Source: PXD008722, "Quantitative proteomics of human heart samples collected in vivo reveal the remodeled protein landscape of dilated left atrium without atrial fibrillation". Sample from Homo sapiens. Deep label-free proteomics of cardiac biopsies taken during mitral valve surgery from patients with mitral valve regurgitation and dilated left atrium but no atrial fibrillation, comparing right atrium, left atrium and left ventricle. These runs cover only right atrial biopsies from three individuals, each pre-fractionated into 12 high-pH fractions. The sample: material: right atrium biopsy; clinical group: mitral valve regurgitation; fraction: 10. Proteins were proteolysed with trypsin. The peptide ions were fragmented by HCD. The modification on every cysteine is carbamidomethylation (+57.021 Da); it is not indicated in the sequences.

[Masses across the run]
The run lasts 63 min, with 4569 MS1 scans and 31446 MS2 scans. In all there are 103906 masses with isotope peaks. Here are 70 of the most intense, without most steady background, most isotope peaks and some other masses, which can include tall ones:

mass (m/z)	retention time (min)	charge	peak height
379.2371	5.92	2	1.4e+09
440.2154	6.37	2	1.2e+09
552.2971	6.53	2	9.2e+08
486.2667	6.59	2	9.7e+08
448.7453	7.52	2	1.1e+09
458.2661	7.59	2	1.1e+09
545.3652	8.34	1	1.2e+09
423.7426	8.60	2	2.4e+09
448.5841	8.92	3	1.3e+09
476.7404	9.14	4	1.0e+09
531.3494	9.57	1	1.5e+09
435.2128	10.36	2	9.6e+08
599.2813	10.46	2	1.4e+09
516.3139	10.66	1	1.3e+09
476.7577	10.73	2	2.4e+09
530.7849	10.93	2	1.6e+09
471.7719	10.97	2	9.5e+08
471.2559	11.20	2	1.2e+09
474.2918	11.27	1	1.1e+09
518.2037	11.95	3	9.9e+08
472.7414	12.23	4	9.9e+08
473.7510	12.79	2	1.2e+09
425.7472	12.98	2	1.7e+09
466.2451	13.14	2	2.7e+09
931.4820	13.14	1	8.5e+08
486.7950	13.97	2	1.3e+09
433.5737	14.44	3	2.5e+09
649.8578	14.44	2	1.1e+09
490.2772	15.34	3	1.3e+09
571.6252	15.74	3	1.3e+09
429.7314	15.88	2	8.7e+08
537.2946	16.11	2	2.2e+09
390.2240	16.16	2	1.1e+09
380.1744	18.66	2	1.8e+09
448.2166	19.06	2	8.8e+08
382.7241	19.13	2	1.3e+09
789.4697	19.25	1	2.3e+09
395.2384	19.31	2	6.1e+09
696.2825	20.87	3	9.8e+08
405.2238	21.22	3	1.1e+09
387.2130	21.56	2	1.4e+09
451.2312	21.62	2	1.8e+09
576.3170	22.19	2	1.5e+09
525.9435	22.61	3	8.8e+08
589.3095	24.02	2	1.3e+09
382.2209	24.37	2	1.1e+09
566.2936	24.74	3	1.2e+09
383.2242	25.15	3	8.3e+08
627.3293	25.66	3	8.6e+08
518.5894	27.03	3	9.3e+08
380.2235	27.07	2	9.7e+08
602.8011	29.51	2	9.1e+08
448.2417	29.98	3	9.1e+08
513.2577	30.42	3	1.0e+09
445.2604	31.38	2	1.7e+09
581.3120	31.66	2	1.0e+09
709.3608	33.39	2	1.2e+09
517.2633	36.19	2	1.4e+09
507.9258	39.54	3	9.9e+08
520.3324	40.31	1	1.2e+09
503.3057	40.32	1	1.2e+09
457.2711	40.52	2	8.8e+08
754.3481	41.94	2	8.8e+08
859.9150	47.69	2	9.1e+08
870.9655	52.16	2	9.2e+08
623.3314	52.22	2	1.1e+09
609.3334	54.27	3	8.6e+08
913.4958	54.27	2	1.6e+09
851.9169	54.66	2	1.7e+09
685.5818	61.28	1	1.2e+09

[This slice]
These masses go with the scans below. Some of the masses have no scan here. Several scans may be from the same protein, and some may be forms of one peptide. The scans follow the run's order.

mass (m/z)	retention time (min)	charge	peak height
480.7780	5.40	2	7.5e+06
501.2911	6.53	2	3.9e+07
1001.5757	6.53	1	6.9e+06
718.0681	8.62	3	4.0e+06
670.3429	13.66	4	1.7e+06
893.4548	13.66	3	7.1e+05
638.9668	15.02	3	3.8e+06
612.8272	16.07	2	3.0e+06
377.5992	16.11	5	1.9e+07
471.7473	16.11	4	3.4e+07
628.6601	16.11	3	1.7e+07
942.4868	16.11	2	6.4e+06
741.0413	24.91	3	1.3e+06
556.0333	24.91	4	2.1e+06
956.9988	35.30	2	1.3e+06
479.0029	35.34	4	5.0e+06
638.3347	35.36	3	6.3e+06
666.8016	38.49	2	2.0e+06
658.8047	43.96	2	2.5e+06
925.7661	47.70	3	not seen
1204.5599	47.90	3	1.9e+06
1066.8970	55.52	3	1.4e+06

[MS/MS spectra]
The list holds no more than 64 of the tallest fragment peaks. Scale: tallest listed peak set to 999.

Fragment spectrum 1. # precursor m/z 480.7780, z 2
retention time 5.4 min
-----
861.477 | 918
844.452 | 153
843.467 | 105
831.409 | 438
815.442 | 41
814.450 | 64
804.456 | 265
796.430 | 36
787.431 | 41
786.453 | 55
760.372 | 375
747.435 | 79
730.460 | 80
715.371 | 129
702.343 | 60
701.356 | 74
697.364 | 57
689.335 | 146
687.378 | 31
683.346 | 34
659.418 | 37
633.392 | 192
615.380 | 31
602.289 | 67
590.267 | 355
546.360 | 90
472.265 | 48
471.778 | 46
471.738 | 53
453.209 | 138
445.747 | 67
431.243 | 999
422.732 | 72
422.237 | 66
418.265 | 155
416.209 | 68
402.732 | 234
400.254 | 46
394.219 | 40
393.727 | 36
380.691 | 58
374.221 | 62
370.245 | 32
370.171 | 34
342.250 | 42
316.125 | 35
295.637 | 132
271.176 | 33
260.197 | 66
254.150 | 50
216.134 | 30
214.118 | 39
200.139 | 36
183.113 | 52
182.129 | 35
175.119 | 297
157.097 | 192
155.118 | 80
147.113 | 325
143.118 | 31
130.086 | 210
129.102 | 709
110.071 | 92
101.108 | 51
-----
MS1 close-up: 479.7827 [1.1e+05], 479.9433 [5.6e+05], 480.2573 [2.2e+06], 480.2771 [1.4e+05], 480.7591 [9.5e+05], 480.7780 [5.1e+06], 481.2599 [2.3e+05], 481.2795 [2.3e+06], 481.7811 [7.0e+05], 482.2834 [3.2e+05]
Peptide: VGGNSKGTLK
Posterior probability: 0.99
Marked peaks: imm. K at 101.108 | a2 at 129.102 | y1-17 at 130.086 | y1 at 147.113 | b2 at 157.097 | b3 at 214.118 | int SK at 216.134 | y2 at 260.197 | int GGNS at 316.125 | y7(2+) at 374.221 | y8-18(2+) at 393.727 | y8-17(2+) at 394.219 | y4-18 at 400.254 | y8(2+) at 402.732 | y4 at 418.265 | y9-18(2+) at 422.237 | y9-17(2+) at 422.732 | y9(2+) at 431.243 | prec-17(2+) at 472.265 | y5 at 546.360 | y6-18 at 615.380 | y6 at 633.392 | b8-18 at 683.346 | b8 at 701.356 | y7 at 747.435 | y8-18 at 786.453 | y8-17 at 787.431 | b9-18 at 796.430 | y8 at 804.456 | y9-18 at 843.467 | y9-17 at 844.452 | y9 at 861.477

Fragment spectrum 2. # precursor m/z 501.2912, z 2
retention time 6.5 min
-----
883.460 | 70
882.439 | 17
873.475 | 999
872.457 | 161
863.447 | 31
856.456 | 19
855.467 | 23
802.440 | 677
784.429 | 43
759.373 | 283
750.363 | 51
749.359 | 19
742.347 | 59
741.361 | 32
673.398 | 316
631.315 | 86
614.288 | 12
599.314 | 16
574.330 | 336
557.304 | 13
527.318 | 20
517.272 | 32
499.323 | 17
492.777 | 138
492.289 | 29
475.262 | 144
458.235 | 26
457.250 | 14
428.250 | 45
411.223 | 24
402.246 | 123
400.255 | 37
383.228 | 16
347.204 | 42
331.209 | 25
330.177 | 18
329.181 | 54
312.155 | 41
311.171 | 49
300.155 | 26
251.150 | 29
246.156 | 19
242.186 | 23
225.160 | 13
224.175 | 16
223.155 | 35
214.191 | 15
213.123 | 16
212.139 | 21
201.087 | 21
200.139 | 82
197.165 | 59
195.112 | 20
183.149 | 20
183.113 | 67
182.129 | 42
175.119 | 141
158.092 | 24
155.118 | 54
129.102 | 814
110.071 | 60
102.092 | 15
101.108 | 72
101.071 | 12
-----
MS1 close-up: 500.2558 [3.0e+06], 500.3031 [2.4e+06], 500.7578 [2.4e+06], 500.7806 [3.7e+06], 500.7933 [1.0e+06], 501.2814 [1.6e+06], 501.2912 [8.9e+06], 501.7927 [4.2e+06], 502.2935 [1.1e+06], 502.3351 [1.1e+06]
Peptide: KAEVVQTAR
Posterior probability: 0.99
Marked peaks: imm. Q at 101.071 | a1 at 101.108 | y1-17 at 158.092 | y1 at 175.119 | b2-18 at 182.129 | b2-17 at 183.113 | b2 at 200.139 | int AE at 201.087 | y2 at 246.156 | int AEV at 300.155 | b3-18 at 311.171 | b3-17 at 312.155 | b3 at 329.181 | y3-17 at 330.177 | y3 at 347.204 | a4 at 400.255 | b4-17 at 411.223 | b4 at 428.250 | y4-18 at 457.250 | y4-17 at 458.235 | y4 at 475.262 | prec-18(2+) at 492.289 | prec-17(2+) at 492.777 | a5 at 499.323 | b5 at 527.318 | y5-17 at 557.304 | y5 at 574.330 | y6 at 673.398 | y7-18 at 784.429 | y7 at 802.440 | y8-18 at 855.467 | y8-17 at 856.456 | y8 at 873.475

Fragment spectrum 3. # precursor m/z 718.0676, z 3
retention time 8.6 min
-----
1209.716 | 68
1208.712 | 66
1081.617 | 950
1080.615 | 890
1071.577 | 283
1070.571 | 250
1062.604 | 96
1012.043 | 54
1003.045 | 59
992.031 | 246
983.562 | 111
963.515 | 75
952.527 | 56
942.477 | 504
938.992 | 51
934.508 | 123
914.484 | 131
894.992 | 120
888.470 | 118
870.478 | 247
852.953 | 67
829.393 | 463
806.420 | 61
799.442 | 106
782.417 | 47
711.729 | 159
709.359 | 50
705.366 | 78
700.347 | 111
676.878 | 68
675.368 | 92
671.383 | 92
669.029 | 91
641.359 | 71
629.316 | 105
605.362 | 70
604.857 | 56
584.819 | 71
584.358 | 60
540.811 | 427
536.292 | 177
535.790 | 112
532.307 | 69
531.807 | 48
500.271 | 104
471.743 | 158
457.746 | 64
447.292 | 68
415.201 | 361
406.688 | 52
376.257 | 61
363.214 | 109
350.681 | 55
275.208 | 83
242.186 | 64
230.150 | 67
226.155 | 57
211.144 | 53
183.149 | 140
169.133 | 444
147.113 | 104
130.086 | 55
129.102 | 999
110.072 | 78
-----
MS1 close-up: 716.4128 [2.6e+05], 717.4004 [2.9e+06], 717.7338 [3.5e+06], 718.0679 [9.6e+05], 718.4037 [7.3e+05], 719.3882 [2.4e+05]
Peptide: unidentified

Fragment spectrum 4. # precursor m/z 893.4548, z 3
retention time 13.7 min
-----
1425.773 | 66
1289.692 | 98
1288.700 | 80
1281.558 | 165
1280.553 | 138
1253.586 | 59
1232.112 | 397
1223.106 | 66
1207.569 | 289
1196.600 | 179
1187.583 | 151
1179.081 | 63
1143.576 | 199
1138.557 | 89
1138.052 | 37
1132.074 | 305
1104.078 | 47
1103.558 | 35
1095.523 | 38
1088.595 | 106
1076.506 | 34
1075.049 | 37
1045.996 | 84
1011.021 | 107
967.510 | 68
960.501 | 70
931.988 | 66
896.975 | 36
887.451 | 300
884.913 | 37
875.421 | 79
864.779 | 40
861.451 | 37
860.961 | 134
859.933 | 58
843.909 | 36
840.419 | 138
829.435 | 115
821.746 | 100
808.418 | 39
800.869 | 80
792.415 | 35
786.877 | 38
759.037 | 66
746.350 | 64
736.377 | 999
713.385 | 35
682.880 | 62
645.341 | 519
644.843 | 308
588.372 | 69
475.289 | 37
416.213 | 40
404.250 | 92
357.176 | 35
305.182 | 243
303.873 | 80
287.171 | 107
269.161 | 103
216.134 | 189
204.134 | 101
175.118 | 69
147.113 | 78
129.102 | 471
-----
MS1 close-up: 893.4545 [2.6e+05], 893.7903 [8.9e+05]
Peptide: SKAEGGQSAAAHSAHTVKQEDIAVTGK
Posterior probability: 0.99
Marked peaks: y1-18 at 129.102 | y1 at 147.113 | y2 at 204.134 | b2 at 216.134 | b3-18 at 269.161 | b3 at 287.171 | y3 at 305.182 | y4 at 404.250 | b4 at 416.213 | y5 at 475.289 | y6 at 588.372 | y13(2+) at 713.385 | b16(2+) at 746.350 | b17-18(2+) at 786.877 | y15(2+) at 792.415 | y25(3+) at 821.746 | b18(2+) at 859.933 | y16(2+) at 860.961 | prec-18(3+) at 887.451 | y18(2+) at 931.988 | y9 at 960.501 | y19(2+) at 967.510 | y20(2+) at 1011.021 | b21(2+) at 1045.996 | y21(2+) at 1075.049 | y10 at 1088.595 | b12 at 1095.523 | y22(2+) at 1103.558 | y23(2+) at 1132.074 | b23(2+) at 1138.052 | b23(2+) 13C at 1138.557 | b24-17(2+) at 1179.081 | b24(2+) at 1187.583 | y24(2+) at 1196.600 | y25-18(2+) at 1223.106 | y25(2+) at 1232.112 | b14 at 1253.586 | y12 at 1288.700 | y12 13C at 1289.692 | y13 at 1425.773

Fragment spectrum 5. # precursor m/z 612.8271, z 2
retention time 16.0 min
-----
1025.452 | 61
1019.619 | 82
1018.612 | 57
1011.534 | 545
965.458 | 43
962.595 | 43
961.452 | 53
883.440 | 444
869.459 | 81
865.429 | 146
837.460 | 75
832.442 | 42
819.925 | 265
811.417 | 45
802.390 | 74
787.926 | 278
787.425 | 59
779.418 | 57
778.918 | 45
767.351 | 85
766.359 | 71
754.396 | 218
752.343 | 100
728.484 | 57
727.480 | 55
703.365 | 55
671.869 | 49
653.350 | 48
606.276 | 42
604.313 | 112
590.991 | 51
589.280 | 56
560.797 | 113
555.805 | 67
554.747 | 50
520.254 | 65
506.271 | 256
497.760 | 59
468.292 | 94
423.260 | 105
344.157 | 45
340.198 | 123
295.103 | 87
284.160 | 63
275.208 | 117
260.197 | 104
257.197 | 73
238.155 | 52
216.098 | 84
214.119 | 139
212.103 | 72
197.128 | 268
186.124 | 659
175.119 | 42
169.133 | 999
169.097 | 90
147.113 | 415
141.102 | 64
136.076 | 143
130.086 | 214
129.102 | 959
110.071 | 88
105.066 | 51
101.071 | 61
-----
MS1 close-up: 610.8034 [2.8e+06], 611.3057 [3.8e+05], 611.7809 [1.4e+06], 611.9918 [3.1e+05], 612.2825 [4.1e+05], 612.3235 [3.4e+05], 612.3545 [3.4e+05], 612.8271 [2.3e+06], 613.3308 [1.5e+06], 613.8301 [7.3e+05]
Peptide: NVKETTEYLK
Posterior probability: 0.99
Marked peaks: y1-18 at 129.102 | y1-17 at 130.086 | imm. Y at 136.076 | y1 at 147.113 | a2 at 186.124 | b2 at 214.119 | y2 at 260.197 | y3 at 423.260 | y8-17(2+) at 497.760 | y8(2+) at 506.271 | y9(2+) at 555.805 | prec-17(2+) at 604.313 | y5 at 653.350 | y6 at 754.396 | b7 at 802.390 | y7-18 at 865.429 | y7 at 883.440 | b8 at 965.458 | y8 at 1011.534

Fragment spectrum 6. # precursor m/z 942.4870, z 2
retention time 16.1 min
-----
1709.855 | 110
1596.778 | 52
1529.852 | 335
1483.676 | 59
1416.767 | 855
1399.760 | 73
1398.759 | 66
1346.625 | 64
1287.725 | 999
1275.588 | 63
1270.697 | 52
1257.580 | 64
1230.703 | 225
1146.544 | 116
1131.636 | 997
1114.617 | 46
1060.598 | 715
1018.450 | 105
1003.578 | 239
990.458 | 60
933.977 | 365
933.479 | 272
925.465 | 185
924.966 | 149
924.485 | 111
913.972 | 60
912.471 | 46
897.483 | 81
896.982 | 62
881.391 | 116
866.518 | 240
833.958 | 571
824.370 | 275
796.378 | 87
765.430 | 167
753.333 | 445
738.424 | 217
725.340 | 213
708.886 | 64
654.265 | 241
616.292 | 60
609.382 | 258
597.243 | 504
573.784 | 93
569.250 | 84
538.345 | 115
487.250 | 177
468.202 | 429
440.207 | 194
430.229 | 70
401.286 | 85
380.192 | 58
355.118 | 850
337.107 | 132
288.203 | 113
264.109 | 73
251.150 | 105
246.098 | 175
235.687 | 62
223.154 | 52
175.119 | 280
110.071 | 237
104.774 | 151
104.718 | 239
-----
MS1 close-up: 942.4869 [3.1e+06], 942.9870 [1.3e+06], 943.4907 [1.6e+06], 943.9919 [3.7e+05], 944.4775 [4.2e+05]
Peptide: GCHLEGVAGHKEAHILR
Posterior probability: 0.99
Marked peaks: imm. H at 110.071 | y1 at 175.119 | int HL-28 at 223.154 | int HL at 251.150 | y2 at 288.203 | b3-18 at 337.107 | b3 at 355.118 | int HLE at 380.192 | y3 at 401.286 | a4 at 440.207 | b4 at 468.202 | y4 at 538.345 | a5 at 569.250 | b5 at 597.243 | y5 at 609.382 | b6 at 654.265 | y13(2+) at 708.886 | a7 at 725.340 | y6 at 738.424 | b7 at 753.333 | y14(2+) at 765.430 | a8 at 796.378 | b8 at 824.370 | y15(2+) at 833.958 | y7 at 866.518 | b9 at 881.391 | y16(2+) at 913.972 | prec-18(2+) at 933.479 | prec-17(2+) at 933.977 | a10 at 990.458 | y8 at 1003.578 | b10 at 1018.450 | y9 at 1060.598 | y10-17 at 1114.617 | y10 at 1131.636 | b11 at 1146.544 | y11 at 1230.703 | b12-18 at 1257.580 | y12-17 at 1270.697 | b12 at 1275.588 | y12 at 1287.725 | b13 at 1346.625 | y13-18 at 1398.759 | y13-18 13C at 1399.760 | y13 at 1416.767 | b14 at 1483.676 | y14 at 1529.852 | b15 at 1596.778 | b16 at 1709.855

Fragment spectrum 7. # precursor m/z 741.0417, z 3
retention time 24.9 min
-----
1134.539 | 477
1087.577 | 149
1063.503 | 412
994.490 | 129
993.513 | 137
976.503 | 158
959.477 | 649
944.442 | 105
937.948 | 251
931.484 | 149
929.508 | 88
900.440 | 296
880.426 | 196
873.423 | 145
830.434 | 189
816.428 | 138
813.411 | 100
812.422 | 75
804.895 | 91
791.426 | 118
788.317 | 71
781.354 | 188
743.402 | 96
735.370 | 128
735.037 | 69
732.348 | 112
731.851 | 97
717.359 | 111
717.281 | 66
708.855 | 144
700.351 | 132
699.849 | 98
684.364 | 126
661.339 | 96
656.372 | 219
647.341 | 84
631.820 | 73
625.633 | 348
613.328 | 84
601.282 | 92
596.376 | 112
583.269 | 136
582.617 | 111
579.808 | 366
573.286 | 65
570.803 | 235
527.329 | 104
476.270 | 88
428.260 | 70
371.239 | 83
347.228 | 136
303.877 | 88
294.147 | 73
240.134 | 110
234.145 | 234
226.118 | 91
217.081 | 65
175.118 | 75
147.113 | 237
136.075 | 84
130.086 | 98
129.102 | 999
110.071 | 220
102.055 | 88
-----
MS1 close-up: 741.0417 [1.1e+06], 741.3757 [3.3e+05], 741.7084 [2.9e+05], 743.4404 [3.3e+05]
Peptide: RATVVESSEKAYSEAHEISK
Posterior probability: 0.99
Marked peaks: imm. E at 102.055 | imm. H at 110.071 | y1-18 at 129.102 | y1-17 at 130.086 | imm. Y at 136.075 | y1 at 147.113 | int ES at 217.081 | y2 at 234.145 | y3 at 347.228 | b4 at 428.260 | y4 at 476.270 | b5 at 527.329 | b11-18(2+) at 570.803 | b11(2+) at 579.808 | y5 at 613.328 | y11(2+) at 631.820 | b6 at 656.372 | b12(2+) at 661.339 | y6 at 684.364 | prec-18(3+) at 735.037 | prec-17(3+) at 735.370 | b7 at 743.402 | b15(2+) at 804.895 | b8-18 at 812.422 | y7 at 813.411 | b8 at 830.434 | b16(2+) at 873.423 | y8 at 900.440 | a9 at 931.484 | b17(2+) at 937.948 | b9 at 959.477 | b18(2+) at 994.490 | y9 at 1063.503 | b10 at 1087.577 | y10 at 1134.539

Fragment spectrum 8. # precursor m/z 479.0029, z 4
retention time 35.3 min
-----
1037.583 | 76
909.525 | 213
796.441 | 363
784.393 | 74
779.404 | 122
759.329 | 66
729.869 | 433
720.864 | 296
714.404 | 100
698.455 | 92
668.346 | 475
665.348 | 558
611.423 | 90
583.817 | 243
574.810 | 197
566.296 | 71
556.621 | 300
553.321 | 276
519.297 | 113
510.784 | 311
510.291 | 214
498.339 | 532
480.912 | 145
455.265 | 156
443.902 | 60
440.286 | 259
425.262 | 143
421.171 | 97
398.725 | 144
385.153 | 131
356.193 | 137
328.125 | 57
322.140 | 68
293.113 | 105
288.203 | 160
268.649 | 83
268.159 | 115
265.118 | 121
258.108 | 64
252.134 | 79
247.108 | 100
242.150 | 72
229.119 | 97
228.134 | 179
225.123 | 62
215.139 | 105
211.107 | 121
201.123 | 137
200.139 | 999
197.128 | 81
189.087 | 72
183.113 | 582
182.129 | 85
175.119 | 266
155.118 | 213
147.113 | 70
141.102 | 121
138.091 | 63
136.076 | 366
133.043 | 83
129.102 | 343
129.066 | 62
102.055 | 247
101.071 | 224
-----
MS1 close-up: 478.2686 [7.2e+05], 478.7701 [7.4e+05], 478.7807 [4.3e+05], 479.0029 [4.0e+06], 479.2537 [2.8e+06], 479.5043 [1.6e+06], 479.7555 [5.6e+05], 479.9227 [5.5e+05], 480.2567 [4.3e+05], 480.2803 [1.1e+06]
Peptide: NLQVEYEQLKDQHLR
Posterior probability: 0.99
Marked peaks: imm. Q at 101.071 | imm. E at 102.055 | imm. Y at 136.076 | y1 at 175.119 | a2 at 200.139 | int VE-28 at 201.123 | b2-17 at 211.107 | b2 at 228.134 | int VE at 229.119 | int LQ at 242.150 | int EQ at 258.108 | int EY-28 at 265.118 | y4-17(2+) at 268.649 | y2 at 288.203 | int EY at 293.113 | b3 at 356.193 | y6(2+) at 398.725 | int YEQ at 421.171 | y3 at 425.262 | y10(3+) at 443.902 | b4 at 455.265 | y8-18(2+) at 510.291 | y8-17(2+) at 510.784 | y8(2+) at 519.297 | y4 at 553.321 | b5-18 at 566.296 | y9-18(2+) at 574.810 | y9(2+) at 583.817 | y10(2+) at 665.348 | y5 at 668.346 | y11-18(2+) at 720.864 | y11(2+) at 729.869 | y12(2+) at 779.404 | y6 at 796.441 | y7 at 909.525 | y8 at 1037.583

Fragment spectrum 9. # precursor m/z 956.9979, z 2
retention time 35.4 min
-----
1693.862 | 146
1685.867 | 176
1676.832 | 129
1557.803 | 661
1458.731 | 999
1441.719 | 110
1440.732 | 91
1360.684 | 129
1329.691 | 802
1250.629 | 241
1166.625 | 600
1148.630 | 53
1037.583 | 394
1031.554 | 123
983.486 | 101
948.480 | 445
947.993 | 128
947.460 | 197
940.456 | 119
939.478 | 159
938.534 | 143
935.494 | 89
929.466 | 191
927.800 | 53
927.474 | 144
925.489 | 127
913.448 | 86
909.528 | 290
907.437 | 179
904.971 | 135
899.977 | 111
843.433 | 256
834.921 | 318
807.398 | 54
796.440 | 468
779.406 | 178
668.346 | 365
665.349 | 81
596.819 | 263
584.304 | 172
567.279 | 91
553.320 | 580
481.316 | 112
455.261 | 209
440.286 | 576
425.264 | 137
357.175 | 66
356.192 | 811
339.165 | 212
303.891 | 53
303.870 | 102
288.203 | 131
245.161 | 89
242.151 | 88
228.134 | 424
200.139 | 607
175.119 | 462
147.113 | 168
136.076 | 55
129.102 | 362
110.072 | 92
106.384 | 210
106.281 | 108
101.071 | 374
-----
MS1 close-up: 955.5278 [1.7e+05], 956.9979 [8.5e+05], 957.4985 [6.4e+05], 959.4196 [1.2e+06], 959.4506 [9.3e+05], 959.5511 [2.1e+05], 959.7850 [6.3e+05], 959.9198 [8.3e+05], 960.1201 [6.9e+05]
Same neutral mass as scan 8, in a different charge state and at about the same time. The peaks in common include scan 8's y3, y4, y5, y6, y7, y8, y10(2+) and y12(2+).
Peptide: NLQVEYEQLKDQHLR
Posterior probability: 0.99
Marked peaks: imm. Q at 101.071 | imm. H at 110.072 | imm. Y at 136.076 | y1 at 175.119 | a2 at 200.139 | b2 at 228.134 | int LQ at 242.151 | y2 at 288.203 | b3-17 at 339.165 | b3 at 356.192 | int QVE at 357.175 | y3 at 425.264 | b4 at 455.261 | y4 at 553.320 | b5-17 at 567.279 | b5 at 584.304 | y10(2+) at 665.349 | y5 at 668.346 | y12(2+) at 779.406 | y6 at 796.440 | y13-17(2+) at 834.921 | y13(2+) at 843.433 | y14(2+) at 899.977 | y7 at 909.528 | prec-18(2+) at 947.993 | prec-17(2+) at 948.480 | y8 at 1037.583 | y9 at 1166.625 | y10 at 1329.691 | b11 at 1360.684 | y11-18 at 1440.732 | y11-17 at 1441.719 | y11 at 1458.731 | y12 at 1557.803 | y13 at 1685.867

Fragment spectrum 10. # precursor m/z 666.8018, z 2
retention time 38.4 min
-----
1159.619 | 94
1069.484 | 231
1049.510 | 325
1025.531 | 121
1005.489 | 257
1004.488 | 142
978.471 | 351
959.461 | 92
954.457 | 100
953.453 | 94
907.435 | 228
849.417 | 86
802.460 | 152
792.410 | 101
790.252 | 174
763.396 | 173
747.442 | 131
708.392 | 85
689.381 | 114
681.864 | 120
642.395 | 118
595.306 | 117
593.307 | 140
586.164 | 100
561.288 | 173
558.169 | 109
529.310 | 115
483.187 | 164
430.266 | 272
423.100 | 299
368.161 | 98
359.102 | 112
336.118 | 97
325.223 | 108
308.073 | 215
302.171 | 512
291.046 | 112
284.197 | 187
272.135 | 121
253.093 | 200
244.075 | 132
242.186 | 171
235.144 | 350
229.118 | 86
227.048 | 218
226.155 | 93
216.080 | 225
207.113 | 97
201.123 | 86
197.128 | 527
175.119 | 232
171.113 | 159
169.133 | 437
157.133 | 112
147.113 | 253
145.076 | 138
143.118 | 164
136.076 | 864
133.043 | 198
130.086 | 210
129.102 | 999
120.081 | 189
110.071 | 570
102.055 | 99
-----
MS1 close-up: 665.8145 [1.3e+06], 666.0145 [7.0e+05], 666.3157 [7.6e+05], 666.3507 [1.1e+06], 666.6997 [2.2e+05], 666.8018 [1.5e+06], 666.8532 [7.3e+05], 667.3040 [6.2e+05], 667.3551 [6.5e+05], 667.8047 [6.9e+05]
Peptide: CM[+15.9949]DYGFIKPVS
Posterior probability: 0.99
Marked peaks: imm. F at 120.081 | a1 at 133.043 | imm. Y at 136.076 | b2-64 at 244.075 | y3 at 302.171 | b2 at 308.073 | int KPV at 325.223 | int DYG at 336.118 | b3-64 at 359.102 | int YGF at 368.161 | b3 at 423.100 | y4 at 430.266 | int DYGF at 483.187 | a4 at 558.169 | b4 at 586.164 | y7 at 747.442 | b6 at 790.252 | y9 at 1025.531
Another precursor seems to contribute: GILAADESTGSIAK, charge 2, m/z 666.86; its peaks: y1 at 147.113 | b2 at 171.113 | b3 at 284.197 | y8 at 792.410 | y9 at 907.435 | y10 at 978.471 | y11 at 1049.510

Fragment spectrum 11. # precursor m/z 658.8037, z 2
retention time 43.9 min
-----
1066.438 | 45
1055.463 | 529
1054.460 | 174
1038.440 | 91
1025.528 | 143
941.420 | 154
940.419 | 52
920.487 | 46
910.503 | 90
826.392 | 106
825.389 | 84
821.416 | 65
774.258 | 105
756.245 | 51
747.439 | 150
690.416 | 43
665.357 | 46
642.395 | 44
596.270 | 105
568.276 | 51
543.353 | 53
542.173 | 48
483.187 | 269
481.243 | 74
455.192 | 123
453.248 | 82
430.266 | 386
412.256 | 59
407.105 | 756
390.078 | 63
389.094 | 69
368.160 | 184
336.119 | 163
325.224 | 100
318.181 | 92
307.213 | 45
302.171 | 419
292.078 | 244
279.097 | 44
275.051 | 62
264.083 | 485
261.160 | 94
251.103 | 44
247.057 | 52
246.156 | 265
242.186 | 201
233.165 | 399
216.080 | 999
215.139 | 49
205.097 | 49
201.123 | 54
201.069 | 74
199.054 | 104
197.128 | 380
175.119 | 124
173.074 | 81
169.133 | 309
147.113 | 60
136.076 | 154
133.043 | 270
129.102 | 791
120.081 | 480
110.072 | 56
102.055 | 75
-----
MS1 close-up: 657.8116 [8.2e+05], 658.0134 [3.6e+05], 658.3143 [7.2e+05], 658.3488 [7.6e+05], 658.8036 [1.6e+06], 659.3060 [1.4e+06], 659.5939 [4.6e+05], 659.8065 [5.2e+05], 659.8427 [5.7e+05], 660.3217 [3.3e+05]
Relative to scan 10, this peptide measures about 16.00 Da lighter. Shared peaks include that scan's y3, y4, y7 and y9. Moved by the same mass: that scan's b2 to 292.078, b3 to 407.105, b6 to 774.258.
Peptide: CMDYGFIKPVS
Posterior probability: 0.99
Marked peaks: imm. F at 120.081 | a1 at 133.043 | imm. Y at 136.076 | a2 at 264.083 | b2 at 292.078 | y3 at 302.171 | int GFI at 318.181 | int KPV at 325.224 | int DYG at 336.119 | int YGF at 368.160 | b3-18 at 389.094 | b3 at 407.105 | y4-18 at 412.256 | y4 at 430.266 | int YGFI at 481.243 | int DYGF at 483.187 | y5 at 543.353 | y6 at 690.416 | y7 at 747.439 | b6-18 at 756.245 | b6 at 774.258 | y8 at 910.503 | y9 at 1025.528

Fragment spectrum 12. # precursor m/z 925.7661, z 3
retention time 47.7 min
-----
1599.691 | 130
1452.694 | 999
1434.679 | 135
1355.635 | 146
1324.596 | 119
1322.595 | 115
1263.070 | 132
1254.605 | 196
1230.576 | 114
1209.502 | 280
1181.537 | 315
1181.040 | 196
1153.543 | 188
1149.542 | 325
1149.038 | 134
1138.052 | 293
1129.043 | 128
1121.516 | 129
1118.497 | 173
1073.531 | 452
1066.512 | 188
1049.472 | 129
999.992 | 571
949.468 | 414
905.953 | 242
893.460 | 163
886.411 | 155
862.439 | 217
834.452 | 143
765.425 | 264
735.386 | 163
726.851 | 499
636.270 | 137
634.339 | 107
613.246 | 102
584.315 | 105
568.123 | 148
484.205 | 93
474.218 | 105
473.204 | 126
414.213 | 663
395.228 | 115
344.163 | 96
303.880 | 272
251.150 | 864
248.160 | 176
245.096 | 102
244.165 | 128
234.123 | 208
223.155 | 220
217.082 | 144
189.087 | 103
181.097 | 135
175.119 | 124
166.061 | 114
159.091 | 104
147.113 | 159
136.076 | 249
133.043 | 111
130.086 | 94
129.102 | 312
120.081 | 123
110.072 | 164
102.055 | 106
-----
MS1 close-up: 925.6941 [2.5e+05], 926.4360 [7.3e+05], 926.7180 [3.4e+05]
Peptide: LHYPM[+15.9949]VEYCIPTTSGEDVRDFTK as its M+1 isotope
Posterior probability: 0.95
Marked peaks: imm. E at 102.055 | imm. H at 110.072 | imm. F at 120.081 | y1-18 at 129.102 | y1-17 at 130.086 | imm. C(cam) at 133.043 | imm. Y at 136.076 | y1 at 147.113 | int TS at 189.087 | a2 at 223.155 | int PM[+15.9949] at 245.096 | y2 at 248.160 | b2 at 251.150 | int PM[+15.9949]V at 344.163 | y3 at 395.228 | b3 at 414.213 | int PM[+15.9949]VE at 473.204 | int PM[+15.9949]VEY at 636.270 | y13(2+) at 726.851 | y6 at 765.425 | y7-18 at 862.439 | b7 at 886.411 | b8 at 1049.472 | y9 at 1066.512 | y20-64(2+) at 1149.038 | y20-64(2+) 13C at 1149.542 | y10 at 1153.543 | y20(2+) at 1181.040 | b20-18(2+) at 1181.537 | b9 at 1209.502 | y11 at 1254.605 | b10 at 1322.595 | y12 at 1355.635 | y13-18 at 1434.679 | y13 at 1452.694

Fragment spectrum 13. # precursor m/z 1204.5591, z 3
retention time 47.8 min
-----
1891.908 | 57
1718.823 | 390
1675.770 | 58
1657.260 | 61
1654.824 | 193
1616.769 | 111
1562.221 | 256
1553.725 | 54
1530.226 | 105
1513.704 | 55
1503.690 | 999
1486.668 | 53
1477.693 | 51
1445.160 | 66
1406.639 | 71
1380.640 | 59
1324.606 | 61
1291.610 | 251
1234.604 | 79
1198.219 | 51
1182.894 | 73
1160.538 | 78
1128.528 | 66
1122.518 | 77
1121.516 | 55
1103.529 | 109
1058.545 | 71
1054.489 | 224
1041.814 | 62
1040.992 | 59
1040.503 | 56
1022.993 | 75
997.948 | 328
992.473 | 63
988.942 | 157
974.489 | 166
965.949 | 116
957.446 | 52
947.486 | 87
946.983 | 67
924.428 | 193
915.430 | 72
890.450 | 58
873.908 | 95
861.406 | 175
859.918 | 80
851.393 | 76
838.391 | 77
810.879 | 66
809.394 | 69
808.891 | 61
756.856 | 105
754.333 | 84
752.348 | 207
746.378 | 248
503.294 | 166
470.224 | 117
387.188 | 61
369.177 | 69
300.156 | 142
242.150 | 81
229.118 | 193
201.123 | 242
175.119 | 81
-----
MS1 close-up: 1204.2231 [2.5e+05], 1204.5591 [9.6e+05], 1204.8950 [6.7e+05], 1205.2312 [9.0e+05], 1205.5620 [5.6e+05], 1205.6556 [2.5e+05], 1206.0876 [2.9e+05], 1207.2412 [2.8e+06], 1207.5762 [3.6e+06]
Peptide: none found

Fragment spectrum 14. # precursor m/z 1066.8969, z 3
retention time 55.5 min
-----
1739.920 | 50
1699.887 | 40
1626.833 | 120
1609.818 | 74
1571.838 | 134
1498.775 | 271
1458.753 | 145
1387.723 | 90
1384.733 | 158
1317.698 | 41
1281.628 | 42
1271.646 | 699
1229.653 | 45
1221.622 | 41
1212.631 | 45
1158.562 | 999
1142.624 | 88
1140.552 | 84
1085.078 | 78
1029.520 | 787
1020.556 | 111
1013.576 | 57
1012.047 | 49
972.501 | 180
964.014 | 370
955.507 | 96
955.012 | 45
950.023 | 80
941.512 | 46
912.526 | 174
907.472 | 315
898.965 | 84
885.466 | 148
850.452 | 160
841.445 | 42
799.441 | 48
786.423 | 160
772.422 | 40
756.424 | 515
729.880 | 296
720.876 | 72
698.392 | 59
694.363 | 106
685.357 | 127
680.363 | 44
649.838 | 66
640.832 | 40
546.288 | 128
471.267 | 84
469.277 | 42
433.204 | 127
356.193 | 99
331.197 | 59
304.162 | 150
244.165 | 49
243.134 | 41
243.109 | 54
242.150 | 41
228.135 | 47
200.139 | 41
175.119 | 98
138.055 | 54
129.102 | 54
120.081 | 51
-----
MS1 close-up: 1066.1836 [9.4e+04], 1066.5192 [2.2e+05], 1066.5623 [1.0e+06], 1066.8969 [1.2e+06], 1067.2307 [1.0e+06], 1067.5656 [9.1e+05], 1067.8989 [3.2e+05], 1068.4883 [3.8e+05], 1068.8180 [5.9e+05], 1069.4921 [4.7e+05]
Peptide: RKADLNTITESSAALQNLIEGSEPILEER as its M+1 isotope
Posterior probability: 0.98
Marked peaks: y1 at 175.119 | int KA at 200.139 | int LN at 228.135 | int LQ at 242.150 | int QN at 243.109 | int IE at 243.134 | y2 at 304.162 | int LQN at 356.193 | y3 at 433.204 | int LQNL at 469.277 | b4 at 471.267 | y4 at 546.288 | b12-18(2+) at 649.838 | b13-18(2+) at 685.357 | b13(2+) at 694.363 | b6 at 698.392 | b14-18(2+) at 720.876 | b14(2+) at 729.880 | y6 at 756.424 | b15(2+) at 786.423 | b7 at 799.441 | b16-18(2+) at 841.445 | b16(2+) at 850.452 | y7 at 885.466 | b17-17(2+) at 898.965 | b17(2+) at 907.472 | b8 at 912.526 | b18-18(2+) at 955.012 | b18-17(2+) at 955.507 | b18(2+) at 964.014 | y8 at 972.501 | b19-17(2+) at 1012.047 | b9 at 1013.576 | b19(2+) at 1020.556 | y9 at 1029.520 | b20(2+) at 1085.078 | y10-18 at 1140.552 | b10 at 1142.624 | y10 at 1158.562 | b11-17 at 1212.631 | b23(2+) at 1221.622 | b11 at 1229.653 | y11 at 1271.646 | b25-18(2+) at 1317.698 | y12 at 1384.733 | b13 at 1387.723 | b14 at 1458.753 | y13 at 1498.775 | b15 at 1571.838 | y14-17 at 1609.818 | y14 at 1626.833 | b16 at 1699.887 | y15 at 1739.920

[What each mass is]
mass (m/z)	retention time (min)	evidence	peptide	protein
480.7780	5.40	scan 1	VGGNSKGTLK	C4A (or a close relative)
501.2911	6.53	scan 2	KAEVVQTAR	UNC45B
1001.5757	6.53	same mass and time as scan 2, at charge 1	KAEVVQTAR	UNC45B
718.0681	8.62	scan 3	unlabelled	-
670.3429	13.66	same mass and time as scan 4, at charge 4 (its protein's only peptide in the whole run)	SKAEGGQSAAAHSAHTVKQEDIAVTGK	VCPIP1 (rests on one peptide)
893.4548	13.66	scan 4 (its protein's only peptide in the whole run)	SKAEGGQSAAAHSAHTVKQEDIAVTGK	VCPIP1 (rests on one peptide)
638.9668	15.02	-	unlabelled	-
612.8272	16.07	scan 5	NVKETTEYLK	UTRN
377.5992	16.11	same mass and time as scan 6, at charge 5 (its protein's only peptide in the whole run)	GCHLEGVAGHKEAHILR	ENG (rests on one peptide)
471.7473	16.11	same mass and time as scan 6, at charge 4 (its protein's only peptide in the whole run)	GCHLEGVAGHKEAHILR	ENG (rests on one peptide)
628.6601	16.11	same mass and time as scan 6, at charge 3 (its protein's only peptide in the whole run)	GCHLEGVAGHKEAHILR	ENG (rests on one peptide)
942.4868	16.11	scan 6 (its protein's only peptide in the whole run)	GCHLEGVAGHKEAHILR	ENG (rests on one peptide)
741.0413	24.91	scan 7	RATVVESSEKAYSEAHEISK	YWHAG
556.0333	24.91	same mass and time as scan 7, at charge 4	RATVVESSEKAYSEAHEISK	YWHAG
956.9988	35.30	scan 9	NLQVEYEQLKDQHLR	UTRN
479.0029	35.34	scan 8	NLQVEYEQLKDQHLR	UTRN
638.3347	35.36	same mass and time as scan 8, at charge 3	NLQVEYEQLKDQHLR	UTRN
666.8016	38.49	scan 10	CM[+15.9949]DYGFIKPVS	UNC45B
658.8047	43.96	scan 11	CMDYGFIKPVS	UNC45B
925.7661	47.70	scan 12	LHYPM[+15.9949]VEYCIPTTSGEDVRDFTK as its M+1 isotope	UTRN
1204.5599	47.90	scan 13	unlabelled	-
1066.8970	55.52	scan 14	RKADLNTITESSAALQNLIEGSEPILEER as its M+1 isotope	UTRN

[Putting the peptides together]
- Scans 2, 10 and 11: 2 peptides of Protein unc-45 homolog B (UNC45B, Q8IWX7). These scans cover residues 907-915 and 921-931 of its 931 residues.
- Scans 5, 8, 9, 12 and 14: 4 peptides of Utrophin (UTRN, P46939). These scans cover residues 1597-1625, 2412-2421, 3109-3131 and 3276-3290 of its 3433 residues.